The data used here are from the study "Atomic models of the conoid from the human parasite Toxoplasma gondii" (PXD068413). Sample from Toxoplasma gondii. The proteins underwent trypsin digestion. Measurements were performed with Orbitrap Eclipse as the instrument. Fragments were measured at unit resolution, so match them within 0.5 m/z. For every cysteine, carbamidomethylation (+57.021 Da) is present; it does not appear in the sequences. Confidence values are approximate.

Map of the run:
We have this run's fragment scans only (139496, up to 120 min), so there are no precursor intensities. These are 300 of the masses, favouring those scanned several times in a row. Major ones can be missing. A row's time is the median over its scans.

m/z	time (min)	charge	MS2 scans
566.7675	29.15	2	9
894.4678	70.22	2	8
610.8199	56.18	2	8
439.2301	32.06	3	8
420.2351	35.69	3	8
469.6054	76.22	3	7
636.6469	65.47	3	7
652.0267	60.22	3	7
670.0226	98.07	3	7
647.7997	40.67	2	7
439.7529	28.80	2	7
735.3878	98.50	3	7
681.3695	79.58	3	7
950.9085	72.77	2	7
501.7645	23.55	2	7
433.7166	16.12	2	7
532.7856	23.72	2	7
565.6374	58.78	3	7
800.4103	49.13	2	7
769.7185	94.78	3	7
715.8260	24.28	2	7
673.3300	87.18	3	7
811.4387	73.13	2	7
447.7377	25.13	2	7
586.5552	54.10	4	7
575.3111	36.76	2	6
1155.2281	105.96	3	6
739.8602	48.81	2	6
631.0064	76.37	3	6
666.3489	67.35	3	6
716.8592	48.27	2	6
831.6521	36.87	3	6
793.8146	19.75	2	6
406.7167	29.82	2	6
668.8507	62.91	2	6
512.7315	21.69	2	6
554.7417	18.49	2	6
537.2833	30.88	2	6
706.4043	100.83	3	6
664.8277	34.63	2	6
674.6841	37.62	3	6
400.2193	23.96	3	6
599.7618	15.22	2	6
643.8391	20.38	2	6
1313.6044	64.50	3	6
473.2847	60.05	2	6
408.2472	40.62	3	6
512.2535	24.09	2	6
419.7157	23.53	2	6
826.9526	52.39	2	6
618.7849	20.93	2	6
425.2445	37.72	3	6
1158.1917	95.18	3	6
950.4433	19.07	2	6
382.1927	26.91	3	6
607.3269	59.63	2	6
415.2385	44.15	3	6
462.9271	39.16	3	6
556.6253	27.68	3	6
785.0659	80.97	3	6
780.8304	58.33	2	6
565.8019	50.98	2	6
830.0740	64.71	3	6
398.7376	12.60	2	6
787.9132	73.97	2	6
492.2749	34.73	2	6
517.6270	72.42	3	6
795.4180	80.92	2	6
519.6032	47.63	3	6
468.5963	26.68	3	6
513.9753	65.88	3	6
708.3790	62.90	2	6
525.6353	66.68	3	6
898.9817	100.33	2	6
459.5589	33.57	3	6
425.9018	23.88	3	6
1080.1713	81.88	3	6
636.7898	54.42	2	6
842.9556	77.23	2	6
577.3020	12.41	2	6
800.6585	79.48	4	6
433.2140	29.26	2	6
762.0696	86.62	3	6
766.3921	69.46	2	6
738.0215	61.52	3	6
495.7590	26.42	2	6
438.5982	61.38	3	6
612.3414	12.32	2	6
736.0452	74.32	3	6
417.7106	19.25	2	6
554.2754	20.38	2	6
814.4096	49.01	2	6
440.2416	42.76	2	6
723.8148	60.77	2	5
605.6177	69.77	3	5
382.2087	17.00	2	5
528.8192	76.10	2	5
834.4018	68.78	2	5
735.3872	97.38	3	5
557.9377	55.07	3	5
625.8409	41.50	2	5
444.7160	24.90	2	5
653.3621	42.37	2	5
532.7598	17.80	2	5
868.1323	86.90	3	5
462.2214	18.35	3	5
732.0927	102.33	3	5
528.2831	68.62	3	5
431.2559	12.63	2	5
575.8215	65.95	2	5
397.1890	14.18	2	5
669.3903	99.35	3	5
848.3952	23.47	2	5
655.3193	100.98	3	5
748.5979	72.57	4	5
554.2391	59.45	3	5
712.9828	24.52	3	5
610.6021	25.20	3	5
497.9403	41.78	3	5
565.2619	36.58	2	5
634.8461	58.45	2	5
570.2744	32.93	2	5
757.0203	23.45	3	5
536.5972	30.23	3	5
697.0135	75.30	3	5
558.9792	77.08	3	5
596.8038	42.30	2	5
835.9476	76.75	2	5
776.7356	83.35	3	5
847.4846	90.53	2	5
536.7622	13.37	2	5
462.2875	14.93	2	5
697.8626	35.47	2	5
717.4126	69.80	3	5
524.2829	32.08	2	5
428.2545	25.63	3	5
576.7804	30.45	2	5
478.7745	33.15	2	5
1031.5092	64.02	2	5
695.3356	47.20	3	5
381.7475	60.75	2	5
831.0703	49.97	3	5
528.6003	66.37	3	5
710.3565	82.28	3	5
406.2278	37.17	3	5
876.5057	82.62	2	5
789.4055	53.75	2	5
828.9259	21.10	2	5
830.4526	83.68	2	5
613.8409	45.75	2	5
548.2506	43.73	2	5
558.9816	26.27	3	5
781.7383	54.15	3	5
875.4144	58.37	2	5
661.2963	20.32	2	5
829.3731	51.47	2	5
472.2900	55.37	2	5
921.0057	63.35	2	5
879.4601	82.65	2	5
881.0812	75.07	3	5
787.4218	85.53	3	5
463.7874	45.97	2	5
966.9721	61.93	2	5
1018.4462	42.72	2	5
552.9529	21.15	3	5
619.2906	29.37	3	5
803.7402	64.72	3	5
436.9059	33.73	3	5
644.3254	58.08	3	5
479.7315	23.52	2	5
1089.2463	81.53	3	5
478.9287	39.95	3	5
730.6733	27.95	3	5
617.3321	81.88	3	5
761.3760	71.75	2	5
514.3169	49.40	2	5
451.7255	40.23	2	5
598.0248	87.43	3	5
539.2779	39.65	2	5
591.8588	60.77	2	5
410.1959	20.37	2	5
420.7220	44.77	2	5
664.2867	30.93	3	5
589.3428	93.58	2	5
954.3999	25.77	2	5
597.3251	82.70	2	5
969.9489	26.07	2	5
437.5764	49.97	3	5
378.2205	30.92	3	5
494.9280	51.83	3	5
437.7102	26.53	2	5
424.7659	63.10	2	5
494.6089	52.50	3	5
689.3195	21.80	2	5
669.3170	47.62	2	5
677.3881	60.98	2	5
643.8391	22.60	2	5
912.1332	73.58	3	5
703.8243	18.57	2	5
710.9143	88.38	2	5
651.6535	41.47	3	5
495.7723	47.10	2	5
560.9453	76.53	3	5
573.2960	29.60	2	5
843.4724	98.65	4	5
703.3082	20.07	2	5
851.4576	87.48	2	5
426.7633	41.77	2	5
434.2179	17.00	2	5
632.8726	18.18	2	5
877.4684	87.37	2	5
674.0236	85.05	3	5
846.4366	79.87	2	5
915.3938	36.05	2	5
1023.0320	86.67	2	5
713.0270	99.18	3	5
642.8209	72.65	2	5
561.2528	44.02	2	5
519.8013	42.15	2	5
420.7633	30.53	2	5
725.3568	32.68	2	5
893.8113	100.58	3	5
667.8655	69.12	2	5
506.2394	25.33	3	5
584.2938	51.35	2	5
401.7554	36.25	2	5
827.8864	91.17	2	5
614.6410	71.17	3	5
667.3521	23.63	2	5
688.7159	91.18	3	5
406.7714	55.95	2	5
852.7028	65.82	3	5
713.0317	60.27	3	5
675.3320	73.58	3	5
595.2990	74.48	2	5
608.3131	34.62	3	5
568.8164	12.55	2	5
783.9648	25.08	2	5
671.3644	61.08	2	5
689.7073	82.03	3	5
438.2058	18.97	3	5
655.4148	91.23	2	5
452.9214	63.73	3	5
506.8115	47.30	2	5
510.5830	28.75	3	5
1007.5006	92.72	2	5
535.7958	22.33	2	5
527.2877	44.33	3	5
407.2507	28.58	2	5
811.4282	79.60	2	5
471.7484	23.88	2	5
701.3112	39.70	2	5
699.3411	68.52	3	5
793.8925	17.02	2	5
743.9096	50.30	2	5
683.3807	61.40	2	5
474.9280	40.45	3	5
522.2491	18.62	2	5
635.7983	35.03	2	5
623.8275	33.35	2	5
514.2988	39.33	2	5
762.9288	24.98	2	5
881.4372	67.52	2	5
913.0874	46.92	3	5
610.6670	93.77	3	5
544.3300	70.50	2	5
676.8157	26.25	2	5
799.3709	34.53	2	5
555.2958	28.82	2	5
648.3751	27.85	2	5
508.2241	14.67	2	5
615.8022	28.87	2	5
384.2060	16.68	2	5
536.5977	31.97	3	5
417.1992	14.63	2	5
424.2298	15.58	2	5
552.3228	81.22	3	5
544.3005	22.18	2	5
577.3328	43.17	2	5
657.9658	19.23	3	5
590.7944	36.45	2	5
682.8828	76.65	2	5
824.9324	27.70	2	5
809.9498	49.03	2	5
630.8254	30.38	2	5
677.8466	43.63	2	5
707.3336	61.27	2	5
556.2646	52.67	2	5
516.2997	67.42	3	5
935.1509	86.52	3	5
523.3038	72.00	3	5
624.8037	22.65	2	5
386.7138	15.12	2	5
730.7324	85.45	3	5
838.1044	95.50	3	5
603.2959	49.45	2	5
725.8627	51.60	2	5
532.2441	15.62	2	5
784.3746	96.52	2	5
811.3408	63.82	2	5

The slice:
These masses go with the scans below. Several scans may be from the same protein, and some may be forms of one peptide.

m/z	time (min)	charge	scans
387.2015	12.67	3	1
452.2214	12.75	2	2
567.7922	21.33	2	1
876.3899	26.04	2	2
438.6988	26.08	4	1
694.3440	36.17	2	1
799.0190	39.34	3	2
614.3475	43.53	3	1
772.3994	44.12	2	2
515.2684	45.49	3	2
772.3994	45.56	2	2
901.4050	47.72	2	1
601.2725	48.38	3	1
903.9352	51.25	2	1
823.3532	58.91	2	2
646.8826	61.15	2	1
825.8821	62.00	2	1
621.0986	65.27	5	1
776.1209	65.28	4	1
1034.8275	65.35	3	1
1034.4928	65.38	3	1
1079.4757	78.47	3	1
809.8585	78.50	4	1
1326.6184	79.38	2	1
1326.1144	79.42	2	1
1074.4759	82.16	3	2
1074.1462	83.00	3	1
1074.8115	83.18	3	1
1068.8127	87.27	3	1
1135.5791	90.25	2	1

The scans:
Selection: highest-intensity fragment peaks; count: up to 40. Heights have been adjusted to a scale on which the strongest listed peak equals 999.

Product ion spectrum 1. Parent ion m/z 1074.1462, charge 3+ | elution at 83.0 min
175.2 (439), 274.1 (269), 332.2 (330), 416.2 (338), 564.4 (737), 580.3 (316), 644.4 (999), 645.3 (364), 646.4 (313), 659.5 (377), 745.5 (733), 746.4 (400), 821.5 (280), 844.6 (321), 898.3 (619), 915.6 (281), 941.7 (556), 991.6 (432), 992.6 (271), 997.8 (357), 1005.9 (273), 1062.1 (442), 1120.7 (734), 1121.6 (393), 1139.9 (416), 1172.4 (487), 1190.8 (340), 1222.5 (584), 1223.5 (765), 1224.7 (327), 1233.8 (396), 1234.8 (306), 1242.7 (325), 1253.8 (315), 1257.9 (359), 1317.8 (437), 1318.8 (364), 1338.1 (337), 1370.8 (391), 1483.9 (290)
Fragment annotation:
- y1, 175.2
- y4, 564.4
- y6, 821.5
- y8, 991.6
- y9, 1120.7
- y10, 1233.8
- y11, 1370.8
- y12, 1483.9
- y15++, 898.3
- y16++, 941.7
- y17++, 1005.9
- y21++, 1222.5
- y22++, 1257.9
- y23++, 1338.1
- b4, 416.2
- b5++ or a2, 274.1
- y8 iso1, 992.6
- y9 iso1, 1121.6
- y10 iso1, 1234.8
First choice: DWGGMCATGM(ox)QQSPVDLHIEGLQEPEYR, probability 95%
Protein: Alpha-carbonic anhydrase domain-containing protein (TGME49_297070, S8FBC4)

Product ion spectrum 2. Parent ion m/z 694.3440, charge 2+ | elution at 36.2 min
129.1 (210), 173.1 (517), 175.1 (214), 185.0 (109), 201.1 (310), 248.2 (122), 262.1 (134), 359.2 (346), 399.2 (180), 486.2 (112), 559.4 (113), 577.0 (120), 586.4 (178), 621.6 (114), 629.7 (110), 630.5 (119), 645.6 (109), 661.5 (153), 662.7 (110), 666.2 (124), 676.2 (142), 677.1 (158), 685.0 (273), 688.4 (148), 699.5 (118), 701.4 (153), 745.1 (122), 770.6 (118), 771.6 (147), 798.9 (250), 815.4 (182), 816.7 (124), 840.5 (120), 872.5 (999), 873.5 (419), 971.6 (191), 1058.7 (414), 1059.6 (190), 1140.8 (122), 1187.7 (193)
Fragment annotation:
- y1, 175.1
- y2, 262.1
- y3, 359.2
- y5, 586.4
- y6, 701.4
- y7, 815.4
- y8, 872.5
- y9, 971.6
- y10, 1058.7
- y11, 1187.7
- b2, 201.1
- b4-H2O, 399.2
- a2, 173.1
- y8 iso1, 873.5
- y10 iso1, 1059.6
First choice: SLESVGNDNLPSR, probability 99%
Protein: Transmembrane protein (TGME49_289880, S8GHQ1)

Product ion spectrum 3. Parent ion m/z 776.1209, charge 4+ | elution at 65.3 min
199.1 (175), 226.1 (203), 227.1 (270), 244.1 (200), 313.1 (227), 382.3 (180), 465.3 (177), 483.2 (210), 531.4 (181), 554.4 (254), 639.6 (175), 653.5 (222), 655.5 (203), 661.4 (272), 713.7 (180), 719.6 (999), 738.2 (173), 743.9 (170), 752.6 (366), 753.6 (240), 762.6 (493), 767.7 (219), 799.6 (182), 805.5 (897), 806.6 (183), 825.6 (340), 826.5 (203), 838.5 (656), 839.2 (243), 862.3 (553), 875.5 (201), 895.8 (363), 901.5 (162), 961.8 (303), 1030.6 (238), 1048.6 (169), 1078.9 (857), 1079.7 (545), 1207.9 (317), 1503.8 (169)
Fragment annotation:
- y7, 875.5
- y8++, 531.4
- y10++, 639.6
- y12, 1503.8
- y12++, 752.6
- y16++, 961.8
- y18++, 1078.9
- y18+++, 719.6
- y22+++, 838.5
- y24+++, 895.8
- b2, 244.1
- b2-H2O, 226.1
- b2-NH3, 227.1
- b3-H2O, 313.1
- a7, 661.4
First choice: ENSSTAVGSIPHFSALPESEWDYKQHGK, probability 90%
Protein: Alpha-carbonic anhydrase domain-containing protein (TGME49_297070, S8FBC4)

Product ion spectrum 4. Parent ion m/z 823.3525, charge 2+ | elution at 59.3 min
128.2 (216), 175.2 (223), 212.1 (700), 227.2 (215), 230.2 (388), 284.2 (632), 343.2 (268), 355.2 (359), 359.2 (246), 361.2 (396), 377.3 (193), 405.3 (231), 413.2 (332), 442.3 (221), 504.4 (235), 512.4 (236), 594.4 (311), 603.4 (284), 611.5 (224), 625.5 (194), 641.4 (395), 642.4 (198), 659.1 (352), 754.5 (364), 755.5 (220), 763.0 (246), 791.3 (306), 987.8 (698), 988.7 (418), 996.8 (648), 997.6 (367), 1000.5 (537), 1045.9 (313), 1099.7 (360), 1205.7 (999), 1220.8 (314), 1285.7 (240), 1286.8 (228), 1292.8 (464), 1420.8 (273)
Fragment annotation:
- y5, 594.4
- y8, 1000.5
- y9, 1099.7
- y10, 1285.7
- b3, 361.2
- b2-H2O, 230.2
- b3-H2O, 343.2
- y10 iso1, 1286.8
First choice: CSLWVNEYDACTK, probability 90%
Protein: Ubiquinol-cytochrome c reductase hinge protein, putative (TGME49_320140, A0A125YU99)

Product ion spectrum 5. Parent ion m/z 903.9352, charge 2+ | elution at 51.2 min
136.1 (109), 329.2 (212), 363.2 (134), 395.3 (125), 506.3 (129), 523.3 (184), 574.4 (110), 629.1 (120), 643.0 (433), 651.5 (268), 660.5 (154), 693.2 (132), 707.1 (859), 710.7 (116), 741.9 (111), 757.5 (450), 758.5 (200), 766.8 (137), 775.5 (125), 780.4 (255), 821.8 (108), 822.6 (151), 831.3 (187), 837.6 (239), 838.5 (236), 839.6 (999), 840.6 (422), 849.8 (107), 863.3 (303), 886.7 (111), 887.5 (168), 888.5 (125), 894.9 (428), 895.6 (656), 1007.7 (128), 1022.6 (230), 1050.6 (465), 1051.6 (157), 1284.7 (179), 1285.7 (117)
Fragment annotation:
- y3, 395.3
- y4, 523.3
- y5, 660.5
- y6, 757.5
- b3, 329.2
- b7, 887.5
- b8, 1050.6
- b9++, 574.4
- b10, 1284.7
- b10++, 643.0
- b11++, 707.1
- y4-NH3, 506.3
- parent-H2O++, 894.9
- immonium Y, 136.1
- b8 iso1, 1051.6
- b10 iso1, 1285.7
First choice: RGDFFYTYPHQFTK, probability 99%
Protein: Alpha-carbonic anhydrase domain-containing protein (TGME49_297070, S8FBC4)

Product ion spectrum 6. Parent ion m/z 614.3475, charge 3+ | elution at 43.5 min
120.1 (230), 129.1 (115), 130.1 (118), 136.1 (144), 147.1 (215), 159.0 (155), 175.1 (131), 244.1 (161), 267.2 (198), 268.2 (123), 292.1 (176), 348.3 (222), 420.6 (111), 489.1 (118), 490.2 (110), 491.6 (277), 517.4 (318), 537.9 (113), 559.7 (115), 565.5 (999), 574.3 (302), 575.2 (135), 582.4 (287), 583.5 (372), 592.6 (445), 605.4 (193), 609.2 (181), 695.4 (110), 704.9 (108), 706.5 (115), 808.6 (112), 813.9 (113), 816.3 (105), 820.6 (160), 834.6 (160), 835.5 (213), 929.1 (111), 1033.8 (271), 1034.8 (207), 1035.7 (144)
Fragment annotation:
- y1, 147.1
- y9, 1033.8
- y9++, 517.4
- y10++, 574.3
- b5, 582.4
- b5++, 292.1
- b6, 695.4
- b6++, 348.3
- b7, 808.6
- b9++, 489.1
- y1-NH3, 130.1
- b2++ or y1-H2O, 129.1
- immonium Y, 136.1
- y9 iso1, 1034.8
First choice: KQSTHLLPAVQQYSLK, probability 90%
Protein: Transmembrane protein (TGME49_202620, S8GNR6)

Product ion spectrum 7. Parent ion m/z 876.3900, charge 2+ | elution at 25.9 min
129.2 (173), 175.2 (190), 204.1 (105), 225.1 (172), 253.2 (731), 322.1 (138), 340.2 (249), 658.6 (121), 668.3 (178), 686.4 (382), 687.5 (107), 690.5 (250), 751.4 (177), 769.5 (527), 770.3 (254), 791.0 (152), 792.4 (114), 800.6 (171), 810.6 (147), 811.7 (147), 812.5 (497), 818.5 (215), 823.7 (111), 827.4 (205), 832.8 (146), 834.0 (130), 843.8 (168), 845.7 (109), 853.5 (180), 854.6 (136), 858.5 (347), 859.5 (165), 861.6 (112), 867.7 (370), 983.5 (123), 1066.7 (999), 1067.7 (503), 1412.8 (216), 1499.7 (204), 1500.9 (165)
Fragment annotation:
- y1, 175.2
- y6, 769.5
- y9, 1066.7
- y13, 1412.8
- y14, 1499.7
- b2, 253.2
- b3, 340.2
- b7, 686.4
- b10, 983.5
- b3-H2O, 322.1
- b7-H2O, 668.3
- a2, 225.1
- parent-H2O++, 867.7
- b7 iso1, 687.5
- y6 iso1, 770.3
- y9 iso1, 1067.7
- y14 iso1, 1500.9
First choice: DHSSGSDPSLPSSHWR, probability 90%
Protein: Alpha-carbonic anhydrase domain-containing protein (TGME49_297070, S8FBC4)

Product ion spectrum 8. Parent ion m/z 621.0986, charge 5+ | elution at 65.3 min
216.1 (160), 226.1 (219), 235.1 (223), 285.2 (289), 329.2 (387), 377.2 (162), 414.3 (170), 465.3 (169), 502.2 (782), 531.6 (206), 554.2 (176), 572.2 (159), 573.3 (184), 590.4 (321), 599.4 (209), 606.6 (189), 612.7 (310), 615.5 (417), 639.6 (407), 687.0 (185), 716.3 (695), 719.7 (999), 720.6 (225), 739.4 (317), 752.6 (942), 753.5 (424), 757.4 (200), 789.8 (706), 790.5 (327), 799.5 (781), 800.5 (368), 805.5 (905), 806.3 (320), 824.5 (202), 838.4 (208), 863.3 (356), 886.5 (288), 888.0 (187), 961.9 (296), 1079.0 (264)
Same neutral mass as scan 3, in a different charge state and at about the same time. Shared peaks include that scan's y8++, y10++, y12++, y16++, y18++, y18+++ and y22+++.
Fragment annotation:
- y4++, 235.1
- y8++, 531.6
- y10++, 639.6
- y12++, 752.6
- y15++, 888.0
- y16++, 961.9
- y17+++, 687.0
- y18++, 1079.0
- y18+++, 719.7
- y19+++, 757.4
- y22+++, 838.4
- b6, 590.4
- b2-H2O, 226.1
- b6-H2O, 572.2
- b6-NH3, 573.3
- a2, 216.1
First choice: ENSSTAVGSIPHFSALPESEWDYKQHGK, probability 90%
Protein: Alpha-carbonic anhydrase domain-containing protein (TGME49_297070, S8FBC4)

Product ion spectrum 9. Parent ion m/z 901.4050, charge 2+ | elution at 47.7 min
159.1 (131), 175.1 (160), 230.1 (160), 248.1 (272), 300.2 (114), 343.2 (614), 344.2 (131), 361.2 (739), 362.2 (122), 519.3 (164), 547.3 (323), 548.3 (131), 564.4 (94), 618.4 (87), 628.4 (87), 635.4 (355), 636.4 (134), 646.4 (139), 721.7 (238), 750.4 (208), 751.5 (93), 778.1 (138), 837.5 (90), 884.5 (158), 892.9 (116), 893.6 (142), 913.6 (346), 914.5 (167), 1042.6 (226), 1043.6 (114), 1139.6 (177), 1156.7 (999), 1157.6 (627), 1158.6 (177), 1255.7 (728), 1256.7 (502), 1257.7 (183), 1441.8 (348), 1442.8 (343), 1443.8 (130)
Relative to scan 4, the neutral mass is about 156.11 Da heavier. The peaks in common include that scan's b3. Moved by the same mass: scan 4's y5 to 750.4 (y6 here), y8 to 1156.7 (y9 here), y9 to 1255.7 (y10 here), y10 to 1441.8 (y11 here).
Fragment annotation:
- y1, 175.1
- y4, 564.4
- y5, 635.4
- y6, 750.4
- y7, 913.6
- y8, 1042.6
- y9, 1156.7
- y10, 1255.7
- y11, 1441.8
- y11++, 721.7
- y12++, 778.1
- b2, 248.1
- b3, 361.2
- b4, 547.3
- b5, 646.4
- b2-H2O, 230.1
- b3-H2O, 343.2
- b5-H2O, 628.4
- a4, 519.3
- a5 or y5-NH3, 618.4
- y9-NH3 or a9, 1139.6
- immonium W, 159.1
- b3 iso1, 362.2
- b4 iso1, 548.3
- y5 iso1, 636.4
- y6 iso1, 751.5
- y7 iso1, 914.5
- y8 iso1, 1043.6
- y9 iso1, 1157.6
- y10 iso1, 1256.7
- y11 iso1, 1442.8
First choice: CSLWVNEYDACTKR, probability 99%
Protein: Ubiquinol-cytochrome c reductase hinge protein, putative (TGME49_320140, A0A125YU99)

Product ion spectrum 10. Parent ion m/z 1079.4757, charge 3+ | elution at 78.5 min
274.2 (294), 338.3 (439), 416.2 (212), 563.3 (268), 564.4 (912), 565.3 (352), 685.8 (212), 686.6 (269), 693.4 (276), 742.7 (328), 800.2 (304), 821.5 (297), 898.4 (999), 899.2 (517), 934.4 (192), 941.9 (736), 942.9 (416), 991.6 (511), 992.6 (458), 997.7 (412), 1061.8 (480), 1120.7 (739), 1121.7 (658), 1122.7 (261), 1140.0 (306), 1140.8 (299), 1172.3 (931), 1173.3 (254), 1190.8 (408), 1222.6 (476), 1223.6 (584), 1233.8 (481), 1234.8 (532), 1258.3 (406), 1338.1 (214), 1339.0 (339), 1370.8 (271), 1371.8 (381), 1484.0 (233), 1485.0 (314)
Against scan 1, this peptide measures about 15.99 Da heavier. Shared peaks include that scan's y6, y8, y9, y10, y11, y12, y15++ and y16++.
Fragment annotation:
- y2, 338.3
- y4, 564.4
- y5, 693.4
- y6, 821.5
- y8, 991.6
- y9, 1120.7
- y10, 1233.8
- y11, 1370.8
- y11++, 685.8
- y12, 1484.0
- y12++, 742.7
- y13++, 800.2
- y15++, 898.4
- y16++, 941.9
- b4, 416.2
- b5, 563.3
- a2, 274.2
- b9-H2O or b17++, 934.4
- y4 iso1, 565.3
- y9 iso1, 1121.7
First choice: DWGGM(ox)CATGM(ox)QQSPVDLHIEGLQEPEYR, probability 99%
Protein: Alpha-carbonic anhydrase domain-containing protein (TGME49_297070, S8FBC4)

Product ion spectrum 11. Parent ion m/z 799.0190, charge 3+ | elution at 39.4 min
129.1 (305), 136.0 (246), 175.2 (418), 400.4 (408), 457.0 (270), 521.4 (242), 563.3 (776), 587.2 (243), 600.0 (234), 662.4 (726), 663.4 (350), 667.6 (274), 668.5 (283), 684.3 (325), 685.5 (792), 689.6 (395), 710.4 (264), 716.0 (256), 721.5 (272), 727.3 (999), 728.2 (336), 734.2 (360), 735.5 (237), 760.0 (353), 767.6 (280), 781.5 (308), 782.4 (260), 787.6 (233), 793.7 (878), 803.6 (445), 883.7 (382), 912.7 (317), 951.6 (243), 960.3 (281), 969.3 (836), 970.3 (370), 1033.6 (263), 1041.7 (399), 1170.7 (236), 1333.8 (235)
Fragment annotation:
- y1, 175.2
- y4, 563.3
- y5, 662.4
- y6++, 400.4
- y7, 912.7
- y7++, 457.0
- y8, 1041.7
- y8++, 521.4
- y9, 1170.7
- y10, 1333.8
- y10++, 667.6
- y12++, 760.0
- y13++, 803.6
- y14++, 883.7
- y16++, 969.3
- y18+++, 727.3
- y6-H2O, 781.5
- immonium Y, 136.0
- y5 iso1, 663.4
First choice: TDNKGNCSGQYEELHVCIDR, probability 99%
Protein: Ubiquinol-cytochrome c reductase hinge protein, putative (TGME49_320140, A0A125YU99)

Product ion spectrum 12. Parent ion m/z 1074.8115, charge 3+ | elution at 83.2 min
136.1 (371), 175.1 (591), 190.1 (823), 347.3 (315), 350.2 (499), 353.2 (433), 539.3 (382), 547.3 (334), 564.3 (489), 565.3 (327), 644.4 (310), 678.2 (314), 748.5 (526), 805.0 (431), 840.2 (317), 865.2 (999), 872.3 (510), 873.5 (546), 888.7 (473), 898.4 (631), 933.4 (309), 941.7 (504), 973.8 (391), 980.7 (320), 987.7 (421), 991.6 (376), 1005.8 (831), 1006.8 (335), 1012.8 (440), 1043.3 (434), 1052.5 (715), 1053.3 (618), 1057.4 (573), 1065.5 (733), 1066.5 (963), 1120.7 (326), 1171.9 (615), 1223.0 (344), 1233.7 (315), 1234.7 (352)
Fragment annotation:
- y1, 175.1
- y4, 564.3
- y8, 991.6
- y9, 1120.7
- y10, 1233.7
- y15++, 898.4
- y16++, 941.7
- y17++, 1005.8
- y20++, 1171.9
- b5, 547.3
- immonium Y, 136.1
First choice: DWGGMCATGM(ox)QQSPVDLHIEGLQEPEYR picked at isotope +2, probability 75%; else DWGGM(ox)CATGMQQSPVDLHIEGLQEPEYR picked at isotope +2, probability 10%
The doubt is over which residue is modified.
Protein: Alpha-carbonic anhydrase domain-containing protein (TGME49_297070, S8FBC4)

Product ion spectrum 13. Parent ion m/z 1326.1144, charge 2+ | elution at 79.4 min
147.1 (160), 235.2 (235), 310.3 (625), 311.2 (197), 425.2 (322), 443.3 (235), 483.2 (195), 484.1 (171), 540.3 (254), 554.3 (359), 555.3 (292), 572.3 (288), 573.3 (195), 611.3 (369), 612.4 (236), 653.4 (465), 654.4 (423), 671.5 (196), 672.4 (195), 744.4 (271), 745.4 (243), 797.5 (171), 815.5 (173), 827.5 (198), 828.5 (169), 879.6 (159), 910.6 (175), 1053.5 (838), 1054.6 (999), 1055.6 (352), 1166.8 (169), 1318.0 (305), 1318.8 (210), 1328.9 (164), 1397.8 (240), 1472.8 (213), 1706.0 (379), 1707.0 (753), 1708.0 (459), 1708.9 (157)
Fragment annotation:
- y1, 147.1
- y2, 310.3
- y3, 425.2
- y4, 611.3
- y6, 827.5
- y8, 1053.5
- y9, 1166.8
- y14, 1706.0
- b6-H2O, 572.3
- b7-H2O, 671.5
- b9-H2O, 815.5
- b14-NH3, 1397.8
- parent-NH3++, 1318.0
First choice: ENSSTAVGSIPHFSALPESEWDYK, probability 90%
Protein: Alpha-carbonic anhydrase domain-containing protein (TGME49_297070, S8FBC4)

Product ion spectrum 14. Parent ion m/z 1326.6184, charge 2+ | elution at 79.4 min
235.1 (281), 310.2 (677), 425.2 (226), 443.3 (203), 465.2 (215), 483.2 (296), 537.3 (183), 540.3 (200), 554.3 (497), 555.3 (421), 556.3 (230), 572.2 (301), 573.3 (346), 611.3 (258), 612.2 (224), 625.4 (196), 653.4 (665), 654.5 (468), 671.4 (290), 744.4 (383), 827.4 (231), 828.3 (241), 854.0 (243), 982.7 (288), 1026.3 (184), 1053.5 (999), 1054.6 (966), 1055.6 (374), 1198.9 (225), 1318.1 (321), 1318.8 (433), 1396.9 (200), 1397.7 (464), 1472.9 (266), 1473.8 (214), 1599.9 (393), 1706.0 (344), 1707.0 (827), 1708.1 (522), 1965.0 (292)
Fragment annotation:
- y2, 310.2
- y3, 425.2
- y4, 611.3
- y6, 827.4
- y8, 1053.5
- y14, 1706.0
- b6-H2O, 572.2
- b6-NH3, 573.3
- b7-H2O, 671.4
- b11-NH3, 1026.3
- b14-H2O, 1396.9
- b14-NH3, 1397.7
- parent-NH3++, 1318.1
First choice: ENSSTAVGSIPHFSALPESEWDYK picked at isotope +1, probability 90%
Protein: Alpha-carbonic anhydrase domain-containing protein (TGME49_297070, S8FBC4)

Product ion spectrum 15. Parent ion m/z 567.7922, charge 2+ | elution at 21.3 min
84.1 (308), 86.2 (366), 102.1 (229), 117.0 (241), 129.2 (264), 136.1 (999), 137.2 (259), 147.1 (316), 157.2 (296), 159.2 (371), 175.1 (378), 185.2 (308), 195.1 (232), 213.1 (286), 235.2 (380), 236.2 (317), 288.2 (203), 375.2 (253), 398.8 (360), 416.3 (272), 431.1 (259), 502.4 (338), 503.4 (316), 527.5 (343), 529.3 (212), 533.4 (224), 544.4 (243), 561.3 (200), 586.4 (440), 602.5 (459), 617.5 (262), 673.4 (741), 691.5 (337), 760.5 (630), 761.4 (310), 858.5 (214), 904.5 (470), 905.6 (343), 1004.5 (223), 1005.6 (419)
Fragment annotation:
- y1, 175.1
- y3, 416.3
- y4, 529.3
- y5, 586.4
- y6, 673.4
- y7, 760.5
- y9, 904.5
- y10, 1005.6
- b4, 375.2
- y1-H2O, 157.2
- b2-H2O, 213.1
- a1, 102.1
- y2 or b3, 288.2
- immonium L/I, 86.2
- y7 iso1, 761.4
- y9 iso1, 905.6
First choice: ETGSSSGLQLR, probability 99%
Protein: Transmembrane protein (TGME49_289880, S8GHQ1)

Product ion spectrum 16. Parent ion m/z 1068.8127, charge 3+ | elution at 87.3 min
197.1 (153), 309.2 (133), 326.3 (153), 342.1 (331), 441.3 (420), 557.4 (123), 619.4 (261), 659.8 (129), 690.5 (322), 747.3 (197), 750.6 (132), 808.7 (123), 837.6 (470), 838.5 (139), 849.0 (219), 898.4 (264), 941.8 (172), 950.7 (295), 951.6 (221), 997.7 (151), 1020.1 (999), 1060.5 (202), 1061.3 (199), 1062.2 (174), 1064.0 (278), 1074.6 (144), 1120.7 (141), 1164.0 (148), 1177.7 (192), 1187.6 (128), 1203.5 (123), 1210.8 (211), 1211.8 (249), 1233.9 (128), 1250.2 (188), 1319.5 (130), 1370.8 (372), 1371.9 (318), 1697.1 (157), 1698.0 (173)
Against scan 1, this peptide measures about 16.00 Da lighter. Shared peaks include scan 1's y9, y10, y11, y15++ and y16++.
Fragment annotation:
- y9, 1120.7
- y10, 1233.9
- y11, 1370.8
- y15++, 898.4
- y16++, 941.8
- y20++, 1164.0
- y18-H2O++, 1060.5
- y11 iso1, 1371.9
First choice: DWGGMCATGMQQSPVDLHIEGLQEPEYR, probability 90%
Protein: Alpha-carbonic anhydrase domain-containing protein (TGME49_297070, S8FBC4)

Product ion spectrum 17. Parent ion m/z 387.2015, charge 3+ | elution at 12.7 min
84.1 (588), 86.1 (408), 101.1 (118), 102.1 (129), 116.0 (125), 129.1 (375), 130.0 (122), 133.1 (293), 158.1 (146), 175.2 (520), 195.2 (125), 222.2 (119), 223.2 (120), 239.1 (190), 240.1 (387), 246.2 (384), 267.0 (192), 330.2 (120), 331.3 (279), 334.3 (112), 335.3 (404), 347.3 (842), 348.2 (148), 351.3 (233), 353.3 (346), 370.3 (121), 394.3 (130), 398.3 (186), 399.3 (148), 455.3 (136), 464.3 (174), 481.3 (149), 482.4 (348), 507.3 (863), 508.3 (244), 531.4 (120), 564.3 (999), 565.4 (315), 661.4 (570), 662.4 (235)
Fragment annotation:
- y1, 175.2
- y2, 246.2
- y3, 347.3
- y4, 507.3
- y5, 564.3
- y6, 661.4
- y6++, 331.3
- b2++, 129.1
- b3, 370.3
- y1-NH3, 158.1
- y3-NH3, 330.2
- b2-H2O, 239.1
- b2-NH3, 240.1
- b3-NH3, 353.3
- b4-H2O, 481.3
- b4-NH3, 482.4
- b7-H2O++, 398.3
- a1, 101.1
- immonium L/I, 86.1
- y4 iso1, 508.3
- y5 iso1, 565.4
- y6 iso1, 662.4
First choice: QKLEPGCTAR, probability 99%
Protein: Ubiquinol-cytochrome c reductase hinge protein, putative (TGME49_320140, A0A125YU99)

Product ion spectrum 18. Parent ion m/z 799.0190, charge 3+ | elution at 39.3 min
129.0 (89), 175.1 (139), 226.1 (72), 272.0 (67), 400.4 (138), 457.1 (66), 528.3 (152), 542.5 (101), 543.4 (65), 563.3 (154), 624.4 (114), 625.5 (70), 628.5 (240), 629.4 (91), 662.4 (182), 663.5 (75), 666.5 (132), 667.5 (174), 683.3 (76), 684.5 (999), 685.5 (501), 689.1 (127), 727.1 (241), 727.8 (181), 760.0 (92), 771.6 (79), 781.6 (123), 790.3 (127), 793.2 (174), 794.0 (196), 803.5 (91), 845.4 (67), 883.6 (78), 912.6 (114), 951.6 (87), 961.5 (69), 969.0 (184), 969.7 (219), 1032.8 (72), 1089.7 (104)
The same precursor as scan 11 and at about the same time. Shared peaks include scan 11's y7, y7++, y10++, y12++, y13++, y14++, y16++ and y18+++.
Fragment annotation:
- y1, 175.1
- y4, 563.3
- y5, 662.4
- y6++, 400.4
- y7, 912.6
- y7++, 457.1
- y10++, 667.5
- y12++, 760.0
- y13++, 803.5
- y14++, 883.6
- y16++, 969.0
- y17++, 1032.8
- y17+++, 689.1
- y18+++, 727.1
- b7, 790.3
- parent-H2O+++, 793.2
- y5 iso1, 663.5
First choice: TDNKGNCSGQYEELHVCIDR, probability 99%
Protein: Ubiquinol-cytochrome c reductase hinge protein, putative (TGME49_320140, A0A125YU99)

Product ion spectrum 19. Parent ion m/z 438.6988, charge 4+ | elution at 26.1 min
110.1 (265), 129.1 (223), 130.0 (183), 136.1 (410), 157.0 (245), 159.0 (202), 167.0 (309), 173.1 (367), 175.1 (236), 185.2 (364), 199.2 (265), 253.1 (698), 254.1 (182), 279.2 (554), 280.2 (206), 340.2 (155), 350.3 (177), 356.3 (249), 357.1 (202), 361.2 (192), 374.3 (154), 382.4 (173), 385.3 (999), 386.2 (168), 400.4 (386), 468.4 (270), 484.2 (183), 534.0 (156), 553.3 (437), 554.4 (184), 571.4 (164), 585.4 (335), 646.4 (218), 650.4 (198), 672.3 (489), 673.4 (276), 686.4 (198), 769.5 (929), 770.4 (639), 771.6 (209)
Same neutral mass as scan 7, in a different charge state and at about the same time. Recurring here: that scan's b2, b3, y1 and y6.
Fragment annotation:
- y1, 175.1
- y2, 361.2
- y4, 585.4
- y5, 672.3
- y6, 769.5
- y6++, 385.3
- y9++, 534.0
- y9+++, 356.3
- b2, 253.1
- b3, 340.2
- b5, 484.2
- immonium H, 110.1
- immonium W, 159.0
- y5 iso1, 673.4
First choice: DHSSGSDPSLPSSHWR, probability 99%
Protein: Alpha-carbonic anhydrase domain-containing protein (TGME49_297070, S8FBC4)

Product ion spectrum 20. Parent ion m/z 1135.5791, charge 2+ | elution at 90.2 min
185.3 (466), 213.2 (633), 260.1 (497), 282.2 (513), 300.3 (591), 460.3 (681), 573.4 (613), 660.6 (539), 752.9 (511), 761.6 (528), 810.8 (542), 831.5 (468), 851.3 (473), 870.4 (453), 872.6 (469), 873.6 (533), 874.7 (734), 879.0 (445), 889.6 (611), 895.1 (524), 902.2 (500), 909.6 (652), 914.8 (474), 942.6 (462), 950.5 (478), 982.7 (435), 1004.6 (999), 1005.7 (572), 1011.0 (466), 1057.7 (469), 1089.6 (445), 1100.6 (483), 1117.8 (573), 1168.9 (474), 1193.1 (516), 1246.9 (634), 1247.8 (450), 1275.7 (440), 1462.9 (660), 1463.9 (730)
Fragment annotation:
- y2, 260.1
- y4, 460.3
- y5, 573.4
- y6, 660.6
- y7, 761.6
- y8, 889.6
- y9, 1004.6
- y10, 1117.8
- y11, 1246.9
- y13, 1462.9
- y15++, 879.0
- b2, 213.2
- b3, 300.3
- a2, 185.3
- y9 iso1, 1005.7
- y11 iso1, 1247.8
- y13 iso1, 1463.9
First choice: VISLTFM(ox)SEELDQTSLAELK, probability 99%
Protein: Alpha-carbonic anhydrase domain-containing protein (TGME49_297070, S8FBC4)

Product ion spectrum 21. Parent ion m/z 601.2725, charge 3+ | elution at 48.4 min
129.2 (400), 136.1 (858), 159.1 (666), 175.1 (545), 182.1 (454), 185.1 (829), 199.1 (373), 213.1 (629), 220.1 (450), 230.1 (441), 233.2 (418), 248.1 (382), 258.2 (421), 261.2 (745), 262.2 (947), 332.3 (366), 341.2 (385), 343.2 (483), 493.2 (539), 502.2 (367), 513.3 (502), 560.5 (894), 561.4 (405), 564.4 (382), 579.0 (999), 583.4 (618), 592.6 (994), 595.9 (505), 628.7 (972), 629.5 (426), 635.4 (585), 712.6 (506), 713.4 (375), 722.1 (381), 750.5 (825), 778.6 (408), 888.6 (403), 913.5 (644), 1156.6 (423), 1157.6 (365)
Same neutral mass as scan 9, at another charge. The peaks in common include scan 9's b2, y1, y4, y5, y7 and y9.
Fragment annotation:
- y1, 175.1
- y4, 564.4
- y5, 635.4
- y7, 913.5
- y9, 1156.6
- y9++, 579.0
- y10++, 628.7
- b2, 248.1
- a2, 220.1
- y6 or b12++, 750.5
- immonium Y, 136.1
- immonium W, 159.1
- y9 iso1, 1157.6
First choice: CSLWVNEYDACTKR, probability 99%
Protein: Ubiquinol-cytochrome c reductase hinge protein, putative (TGME49_320140, A0A125YU99)

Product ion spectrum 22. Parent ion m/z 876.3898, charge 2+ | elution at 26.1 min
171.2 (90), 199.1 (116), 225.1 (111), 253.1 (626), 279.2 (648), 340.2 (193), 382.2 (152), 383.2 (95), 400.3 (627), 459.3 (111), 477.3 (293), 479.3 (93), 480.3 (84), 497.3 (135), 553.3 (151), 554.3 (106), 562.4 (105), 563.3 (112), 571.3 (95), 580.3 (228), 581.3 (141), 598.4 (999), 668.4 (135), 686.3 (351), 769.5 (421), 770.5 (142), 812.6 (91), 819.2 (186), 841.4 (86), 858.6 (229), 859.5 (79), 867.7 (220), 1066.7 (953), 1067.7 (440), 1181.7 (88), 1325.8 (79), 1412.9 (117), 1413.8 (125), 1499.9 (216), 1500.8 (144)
Same precursor as scan 7 and at about the same time. The peaks in common include scan 7's b2, b3, b7, y6, y9, y13 and y14.
Fragment annotation:
- y6, 769.5
- y9, 1066.7
- y10, 1181.7
- y12, 1325.8
- y13, 1412.9
- y14, 1499.9
- y15++, 819.2
- b2, 253.1
- b3, 340.2
- b6, 571.3
- b7, 686.3
- b6-H2O, 553.3
- b7-H2O, 668.4
- a2, 225.1
- parent-H2O++, 867.7
- y6 iso1, 770.5
- y9 iso1, 1067.7
- y13 iso1, 1413.8
- y14 iso1, 1500.8
First choice: DHSSGSDPSLPSSHWR, probability 90%
Protein: Alpha-carbonic anhydrase domain-containing protein (TGME49_297070, S8FBC4)

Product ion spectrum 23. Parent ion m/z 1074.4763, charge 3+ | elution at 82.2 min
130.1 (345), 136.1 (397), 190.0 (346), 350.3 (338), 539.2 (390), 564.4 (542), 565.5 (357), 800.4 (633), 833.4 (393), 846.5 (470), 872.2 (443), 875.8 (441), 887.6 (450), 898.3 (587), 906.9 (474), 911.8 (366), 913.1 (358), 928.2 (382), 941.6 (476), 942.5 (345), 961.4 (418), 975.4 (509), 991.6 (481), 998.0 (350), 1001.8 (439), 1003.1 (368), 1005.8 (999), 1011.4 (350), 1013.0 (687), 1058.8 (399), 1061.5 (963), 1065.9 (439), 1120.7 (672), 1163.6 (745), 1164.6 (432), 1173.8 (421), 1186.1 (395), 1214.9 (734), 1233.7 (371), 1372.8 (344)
Fragment annotation:
- y4, 564.4
- y8, 991.6
- y9, 1120.7
- y10, 1233.7
- y15++, 898.3
- y16++, 941.6
- y17++, 1005.8
- y20++, 1163.6
- immonium Y, 136.1
First choice: DWGGM(ox)CATGMQQSPVDLHIEGLQEPEYR picked at isotope +1, probability 75%; else DWGGMCATGM(ox)QQSPVDLHIEGLQEPEYR picked at isotope +1, probability 10%
The doubt is over which residue is modified.
Protein: Alpha-carbonic anhydrase domain-containing protein (TGME49_297070, S8FBC4)

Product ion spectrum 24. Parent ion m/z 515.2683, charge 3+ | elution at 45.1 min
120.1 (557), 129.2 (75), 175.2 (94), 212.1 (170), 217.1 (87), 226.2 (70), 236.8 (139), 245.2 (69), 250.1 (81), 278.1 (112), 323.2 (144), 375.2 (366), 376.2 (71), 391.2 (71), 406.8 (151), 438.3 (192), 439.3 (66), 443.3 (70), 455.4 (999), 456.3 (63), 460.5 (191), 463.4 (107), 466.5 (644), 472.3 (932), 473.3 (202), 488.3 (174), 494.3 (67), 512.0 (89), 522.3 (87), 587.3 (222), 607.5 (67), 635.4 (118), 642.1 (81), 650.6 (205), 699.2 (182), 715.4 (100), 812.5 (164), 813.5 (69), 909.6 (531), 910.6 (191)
Fragment annotation:
- y1, 175.2
- y3, 375.2
- y4, 472.3
- y4++, 236.8
- y5, 587.3
- y6, 715.4
- y7, 812.5
- y7++, 406.8
- y8, 909.6
- y8++, 455.4
- y9++, 512.0
- y11++, 650.6
- y12++, 699.2
- y12+++, 466.5
- b2, 245.2
- b4, 522.3
- b5, 635.4
- a2, 217.1
- a4, 494.3
- a5, 607.5
- immonium F, 120.1
- y3 iso1, 376.2
- y4 iso1, 473.3
- y7 iso1, 813.5
- y8 iso1, 910.6
First choice: FPNYIPPKDPAER, probability 99%
Protein: Ubiquinol-cytochrome c reductase hinge protein, putative (TGME49_320140, A0A125YU99)

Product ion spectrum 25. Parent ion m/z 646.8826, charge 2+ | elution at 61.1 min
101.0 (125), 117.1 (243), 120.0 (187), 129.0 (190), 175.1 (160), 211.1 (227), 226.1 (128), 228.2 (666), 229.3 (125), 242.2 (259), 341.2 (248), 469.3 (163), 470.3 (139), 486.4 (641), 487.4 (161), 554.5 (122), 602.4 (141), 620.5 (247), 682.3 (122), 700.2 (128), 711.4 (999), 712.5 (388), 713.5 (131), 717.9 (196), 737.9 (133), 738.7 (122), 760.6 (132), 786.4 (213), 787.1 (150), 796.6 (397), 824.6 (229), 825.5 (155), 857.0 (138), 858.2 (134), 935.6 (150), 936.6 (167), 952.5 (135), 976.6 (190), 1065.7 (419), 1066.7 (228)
Fragment annotation:
- y4, 486.4
- y6, 711.4
- y7, 824.6
- y8, 952.5
- y9, 1065.7
- b2, 228.2
- b3, 341.2
- y8-NH3, 935.6
- b2-NH3, 211.1
- a5, 554.5
- b4 or y4-NH3, 469.3
- y4 iso1, 487.4
- y6 iso1, 712.5
- y7 iso1, 825.5
- y9 iso1, 1066.7
First choice: VQLQIPQPIEK, probability 95%
Protein: Transmembrane protein (TGME49_289880, S8GHQ1)

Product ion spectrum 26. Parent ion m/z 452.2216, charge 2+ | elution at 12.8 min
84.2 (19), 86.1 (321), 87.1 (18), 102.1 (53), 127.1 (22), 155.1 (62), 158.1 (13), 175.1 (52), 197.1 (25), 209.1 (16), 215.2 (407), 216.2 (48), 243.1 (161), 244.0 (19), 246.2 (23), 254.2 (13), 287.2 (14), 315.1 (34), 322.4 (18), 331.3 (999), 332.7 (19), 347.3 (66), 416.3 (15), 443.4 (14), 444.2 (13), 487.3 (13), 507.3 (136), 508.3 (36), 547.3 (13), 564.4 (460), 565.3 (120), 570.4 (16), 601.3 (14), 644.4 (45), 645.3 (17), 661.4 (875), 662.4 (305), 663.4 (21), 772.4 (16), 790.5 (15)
Compared with scan 17, the neutral mass is about 256.15 Da lighter. Shared peaks include scan 17's y1, y2, y3, y4, y5, y6 and y6++.
Fragment annotation:
- y1, 175.1
- y2, 246.2
- y3, 347.3
- y4, 507.3
- y5, 564.4
- y6, 661.4
- y6++, 331.3
- b2, 243.1
- y6-NH3, 644.4
- a2, 215.2
- y4 iso1, 508.3
- y5 iso1, 565.3
- y6-NH3 iso1, 645.3
- y6 iso1, 662.4
First choice: LEPGCTAR, probability 99%
Protein: Ubiquinol-cytochrome c reductase hinge protein, putative (TGME49_320140, A0A125YU99)

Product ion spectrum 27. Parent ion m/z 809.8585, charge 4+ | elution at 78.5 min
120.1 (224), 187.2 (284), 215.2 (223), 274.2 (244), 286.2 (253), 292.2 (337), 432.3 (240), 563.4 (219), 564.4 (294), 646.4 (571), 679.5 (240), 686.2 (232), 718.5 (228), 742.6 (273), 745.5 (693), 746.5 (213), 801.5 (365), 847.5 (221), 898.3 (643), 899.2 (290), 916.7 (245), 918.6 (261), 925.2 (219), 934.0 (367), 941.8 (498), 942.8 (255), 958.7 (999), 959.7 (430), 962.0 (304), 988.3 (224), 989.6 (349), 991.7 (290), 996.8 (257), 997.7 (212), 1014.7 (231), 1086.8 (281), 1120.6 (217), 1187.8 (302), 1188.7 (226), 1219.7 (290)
Same neutral mass as scan 10, in a different charge state and at about the same time. Shared peaks include scan 10's b5, y4, y8, y9, y11++, y12++, y15++ and y16++.
Fragment annotation:
- y4, 564.4
- y8, 991.7
- y9, 1120.6
- y11++, 686.2
- y12++, 742.6
- y15++, 898.3
- y16++, 941.8
- b5, 563.4
- b17++, 934.0
- y17-H2O++, 996.8
- b17-H2O++, 925.2
- a2, 274.2
First choice: DWGGM(ox)CATGM(ox)QQSPVDLHIEGLQEPEYR, probability 90%
Protein: Alpha-carbonic anhydrase domain-containing protein (TGME49_297070, S8FBC4)

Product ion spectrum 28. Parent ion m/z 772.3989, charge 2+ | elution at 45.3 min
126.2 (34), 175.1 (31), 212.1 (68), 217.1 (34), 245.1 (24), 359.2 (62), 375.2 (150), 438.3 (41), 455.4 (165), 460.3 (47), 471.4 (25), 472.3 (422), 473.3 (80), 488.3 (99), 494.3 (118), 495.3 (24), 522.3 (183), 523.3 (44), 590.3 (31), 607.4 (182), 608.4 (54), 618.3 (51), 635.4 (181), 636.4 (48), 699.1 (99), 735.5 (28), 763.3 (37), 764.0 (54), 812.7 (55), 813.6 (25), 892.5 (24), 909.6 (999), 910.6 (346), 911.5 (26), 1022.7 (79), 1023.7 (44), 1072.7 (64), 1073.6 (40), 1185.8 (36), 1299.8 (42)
The same neutral mass as scan 24, at another charge and at about the same time. The peaks in common include scan 24's b2, b4, b5, y1, y3, y4, y8 and y12++.
Fragment annotation:
- y1, 175.1
- y3, 375.2
- y4, 472.3
- y8, 909.6
- y9, 1022.7
- y10, 1185.8
- y11, 1299.8
- y12++, 699.1
- b2, 245.1
- b3, 359.2
- b4, 522.3
- b5, 635.4
- b9, 1072.7
- y8-NH3, 892.5
- b5-NH3, 618.3
- a2, 217.1
- a4, 494.3
- a5, 607.4
- y8++ or y4-NH3, 455.4
- y4 iso1, 473.3
- b4 iso1, 523.3
- b5 iso1, 636.4
- y8 iso1, 910.6
- y9 iso1, 1023.7
- b9 iso1, 1073.6
First choice: FPNYIPPKDPAER, probability 99%
Protein: Ubiquinol-cytochrome c reductase hinge protein, putative (TGME49_320140, A0A125YU99)

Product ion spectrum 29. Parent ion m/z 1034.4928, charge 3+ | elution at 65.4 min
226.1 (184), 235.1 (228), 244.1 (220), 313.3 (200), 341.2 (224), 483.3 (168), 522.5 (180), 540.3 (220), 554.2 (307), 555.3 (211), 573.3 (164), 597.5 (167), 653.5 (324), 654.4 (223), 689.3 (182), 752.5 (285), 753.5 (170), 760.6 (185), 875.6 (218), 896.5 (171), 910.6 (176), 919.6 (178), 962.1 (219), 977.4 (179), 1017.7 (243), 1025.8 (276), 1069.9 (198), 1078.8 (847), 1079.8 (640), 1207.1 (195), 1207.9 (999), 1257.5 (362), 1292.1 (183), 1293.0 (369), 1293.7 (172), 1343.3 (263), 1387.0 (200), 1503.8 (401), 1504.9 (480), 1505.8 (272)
Same neutral mass as scan 8, at another charge and at about the same time. The peaks in common include that scan's y4++, y12++ and y18++.
Fragment annotation:
- y3, 341.2
- y4++, 235.1
- y5, 597.5
- y6, 760.6
- y7, 875.6
- y12, 1503.8
- y12++, 752.5
- y18++, 1078.8
- y21++, 1207.1
- y23++, 1292.1
- b2, 244.1
- b7, 689.3
- b2-H2O, 226.1
- b3-H2O, 313.3
- b6-NH3, 573.3
- b11++ or y8-H2O++, 522.5
First choice: ENSSTAVGSIPHFSALPESEWDYKQHGK, probability 90%
Protein: Alpha-carbonic anhydrase domain-containing protein (TGME49_297070, S8FBC4)

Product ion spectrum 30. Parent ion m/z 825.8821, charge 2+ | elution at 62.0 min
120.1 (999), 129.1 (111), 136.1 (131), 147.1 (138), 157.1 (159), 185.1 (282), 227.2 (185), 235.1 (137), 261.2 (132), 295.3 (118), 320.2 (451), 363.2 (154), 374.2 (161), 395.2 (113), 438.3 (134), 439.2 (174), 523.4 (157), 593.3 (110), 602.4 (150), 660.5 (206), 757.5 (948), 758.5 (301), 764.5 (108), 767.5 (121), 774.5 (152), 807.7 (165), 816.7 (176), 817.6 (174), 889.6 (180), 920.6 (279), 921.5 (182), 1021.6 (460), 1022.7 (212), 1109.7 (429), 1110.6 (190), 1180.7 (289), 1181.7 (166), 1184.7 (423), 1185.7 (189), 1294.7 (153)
Compared with scan 5, this peptide measures about 156.11 Da lighter. Shared peaks include that scan's y3, y4, y5 and y6.
Fragment annotation:
- y1, 147.1
- y3, 395.2
- y4, 523.4
- y5, 660.5
- y6, 757.5
- y7, 920.6
- y8, 1021.6
- y9, 1184.7
- b3, 320.2
- a4, 439.2
- a5, 602.4
- immonium F, 120.1
- immonium Y, 136.1
- y6 iso1, 758.5
- y7 iso1, 921.5
- y8 iso1, 1022.7
- y9 iso1, 1185.7
First choice: GDFFYTYPHQFTK, probability 99%
Protein: Alpha-carbonic anhydrase domain-containing protein (TGME49_297070, S8FBC4)

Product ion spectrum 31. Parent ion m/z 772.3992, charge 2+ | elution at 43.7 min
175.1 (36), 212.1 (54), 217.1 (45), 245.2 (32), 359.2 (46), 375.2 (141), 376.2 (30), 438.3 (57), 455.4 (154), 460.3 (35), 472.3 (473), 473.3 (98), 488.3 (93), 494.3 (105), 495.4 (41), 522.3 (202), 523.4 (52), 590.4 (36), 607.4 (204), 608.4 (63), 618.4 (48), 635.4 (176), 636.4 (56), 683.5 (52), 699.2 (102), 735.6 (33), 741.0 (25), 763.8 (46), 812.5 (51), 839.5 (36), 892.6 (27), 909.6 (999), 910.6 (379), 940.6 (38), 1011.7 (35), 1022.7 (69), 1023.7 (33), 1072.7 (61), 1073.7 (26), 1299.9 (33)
The same precursor as scan 28, but 2 min earlier. The peaks in common include scan 28's b5, b9, y1, y3, y4, y8, y9 and y12++.
Fragment annotation:
- y1, 175.1
- y3, 375.2
- y4, 472.3
- y8, 909.6
- y8++, 455.4
- y9, 1022.7
- y12++, 699.2
- b2, 245.2
- b3, 359.2
- b4, 522.3
- b5, 635.4
- b9, 1072.7
- y8-NH3, 892.6
- b5-NH3, 618.4
- b8-NH3, 940.6
- a2, 217.1
- a4, 494.3
- a5, 607.4
- y3 iso1, 376.2
- y4 iso1, 473.3
- b4 iso1, 523.4
- b5 iso1, 636.4
- y8 iso1, 910.6
- y9 iso1, 1023.7
- b9 iso1, 1073.7
First choice: FPNYIPPKDPAER, probability 99%
Protein: Ubiquinol-cytochrome c reductase hinge protein, putative (TGME49_320140, A0A125YU99)

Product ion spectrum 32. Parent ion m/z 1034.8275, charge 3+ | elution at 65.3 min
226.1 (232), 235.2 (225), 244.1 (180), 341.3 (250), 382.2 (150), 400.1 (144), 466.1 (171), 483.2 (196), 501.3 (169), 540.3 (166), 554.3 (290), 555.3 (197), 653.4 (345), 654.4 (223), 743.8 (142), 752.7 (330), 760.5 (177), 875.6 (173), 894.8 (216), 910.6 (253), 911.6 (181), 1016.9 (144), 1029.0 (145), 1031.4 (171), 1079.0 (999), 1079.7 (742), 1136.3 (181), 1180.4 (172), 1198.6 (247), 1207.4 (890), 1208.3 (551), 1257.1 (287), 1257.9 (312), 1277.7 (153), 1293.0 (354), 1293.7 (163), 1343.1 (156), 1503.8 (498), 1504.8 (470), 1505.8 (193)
Fragment annotation:
- y3, 341.3
- y4++, 235.2
- y6, 760.5
- y7, 875.6
- y10, 1277.7
- y12, 1503.8
- y12++, 752.7
- y18++, 1079.0
- y21++, 1207.4
- y24++, 1343.1
- b2, 244.1
- b12, 1180.4
- b15++, 743.8
- b2-H2O, 226.1
- b4-H2O, 400.1
- b5-H2O, 501.3
- y12 iso1, 1504.8
First choice: ENSSTAVGSIPHFSALPESEWDYKQHGK picked at isotope +1, probability 90%
Protein: Alpha-carbonic anhydrase domain-containing protein (TGME49_297070, S8FBC4)

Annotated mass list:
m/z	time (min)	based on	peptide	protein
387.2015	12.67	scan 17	QKLEPGCTAR	Ubiquinol-cytochrome c reductase hinge protein, putative (A0A125YU99)
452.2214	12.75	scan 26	LEPGCTAR	Ubiquinol-cytochrome c reductase hinge protein, putative (A0A125YU99)
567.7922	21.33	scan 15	ETGSSSGLQLR	Transmembrane protein (S8GHQ1)
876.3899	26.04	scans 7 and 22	DHSSGSDPSLPSSHWR	Alpha-carbonic anhydrase domain-containing protein (S8FBC4)
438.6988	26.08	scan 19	DHSSGSDPSLPSSHWR	Alpha-carbonic anhydrase domain-containing protein (S8FBC4)
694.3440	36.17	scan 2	SLESVGNDNLPSR	Transmembrane protein (S8GHQ1)
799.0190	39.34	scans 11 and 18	TDNKGNCSGQYEELHVCIDR	Ubiquinol-cytochrome c reductase hinge protein, putative (A0A125YU99)
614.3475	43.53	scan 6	KQSTHLLPAVQQYSLK	Transmembrane protein (S8GNR6)
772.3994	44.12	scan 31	FPNYIPPKDPAER	Ubiquinol-cytochrome c reductase hinge protein, putative (A0A125YU99)
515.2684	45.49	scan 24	FPNYIPPKDPAER	Ubiquinol-cytochrome c reductase hinge protein, putative (A0A125YU99)
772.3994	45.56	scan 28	FPNYIPPKDPAER	Ubiquinol-cytochrome c reductase hinge protein, putative (A0A125YU99)
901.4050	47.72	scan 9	CSLWVNEYDACTKR	Ubiquinol-cytochrome c reductase hinge protein, putative (A0A125YU99)
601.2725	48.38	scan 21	CSLWVNEYDACTKR	Ubiquinol-cytochrome c reductase hinge protein, putative (A0A125YU99)
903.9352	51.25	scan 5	RGDFFYTYPHQFTK	Alpha-carbonic anhydrase domain-containing protein (S8FBC4)
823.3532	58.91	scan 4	CSLWVNEYDACTK	Ubiquinol-cytochrome c reductase hinge protein, putative (A0A125YU99)
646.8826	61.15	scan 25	VQLQIPQPIEK	Transmembrane protein (S8GHQ1)
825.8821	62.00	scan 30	GDFFYTYPHQFTK	Alpha-carbonic anhydrase domain-containing protein (S8FBC4)
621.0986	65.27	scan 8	ENSSTAVGSIPHFSALPESEWDYKQHGK	Alpha-carbonic anhydrase domain-containing protein (S8FBC4)
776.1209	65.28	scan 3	ENSSTAVGSIPHFSALPESEWDYKQHGK	Alpha-carbonic anhydrase domain-containing protein (S8FBC4)
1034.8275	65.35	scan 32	ENSSTAVGSIPHFSALPESEWDYKQHGK picked at isotope +1	Alpha-carbonic anhydrase domain-containing protein (S8FBC4)
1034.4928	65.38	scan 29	ENSSTAVGSIPHFSALPESEWDYKQHGK	Alpha-carbonic anhydrase domain-containing protein (S8FBC4)
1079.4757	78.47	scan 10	DWGGM(ox)CATGM(ox)QQSPVDLHIEGLQEPEYR	Alpha-carbonic anhydrase domain-containing protein (S8FBC4)
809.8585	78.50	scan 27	DWGGM(ox)CATGM(ox)QQSPVDLHIEGLQEPEYR	Alpha-carbonic anhydrase domain-containing protein (S8FBC4)
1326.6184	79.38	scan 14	ENSSTAVGSIPHFSALPESEWDYK picked at isotope +1	Alpha-carbonic anhydrase domain-containing protein (S8FBC4)
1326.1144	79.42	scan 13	ENSSTAVGSIPHFSALPESEWDYK	Alpha-carbonic anhydrase domain-containing protein (S8FBC4)
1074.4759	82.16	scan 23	DWGGM(ox)CATGMQQSPVDLHIEGLQEPEYR picked at isotope +1 (site uncertain)	Alpha-carbonic anhydrase domain-containing protein (S8FBC4)
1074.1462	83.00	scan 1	DWGGMCATGM(ox)QQSPVDLHIEGLQEPEYR	Alpha-carbonic anhydrase domain-containing protein (S8FBC4)
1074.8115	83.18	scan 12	DWGGMCATGM(ox)QQSPVDLHIEGLQEPEYR picked at isotope +2 (site uncertain)	Alpha-carbonic anhydrase domain-containing protein (S8FBC4)
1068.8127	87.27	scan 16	DWGGMCATGMQQSPVDLHIEGLQEPEYR	Alpha-carbonic anhydrase domain-containing protein (S8FBC4)
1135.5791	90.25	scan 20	VISLTFM(ox)SEELDQTSLAELK	Alpha-carbonic anhydrase domain-containing protein (S8FBC4)

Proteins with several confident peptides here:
- Scans 1, 3, 5, 7, 8, 10, 12, 13, 14, 16, 19, 20, 22, 23, 27, 29, 30 and 32: 7 peptides of Alpha-carbonic anhydrase domain-containing protein (TGME49_297070, S8FBC4). These scans cover residues 101-156, 180-193 and 299-334 of its 519 residues.
- Scans 2, 15 and 25: 3 peptides of Transmembrane protein (TGME49_289880, S8GHQ1). These scans cover residues 204-214, 496-506 and 720-732 of its 1326 residues.
- Scans 4, 9, 11, 17, 18, 21, 24, 26, 28 and 31: 6 peptides of Ubiquinol-cytochrome c reductase hinge protein, putative (TGME49_320140, A0A125YU99). These scans cover residues 13-25, 31-54 and 59-78 of its 89 residues.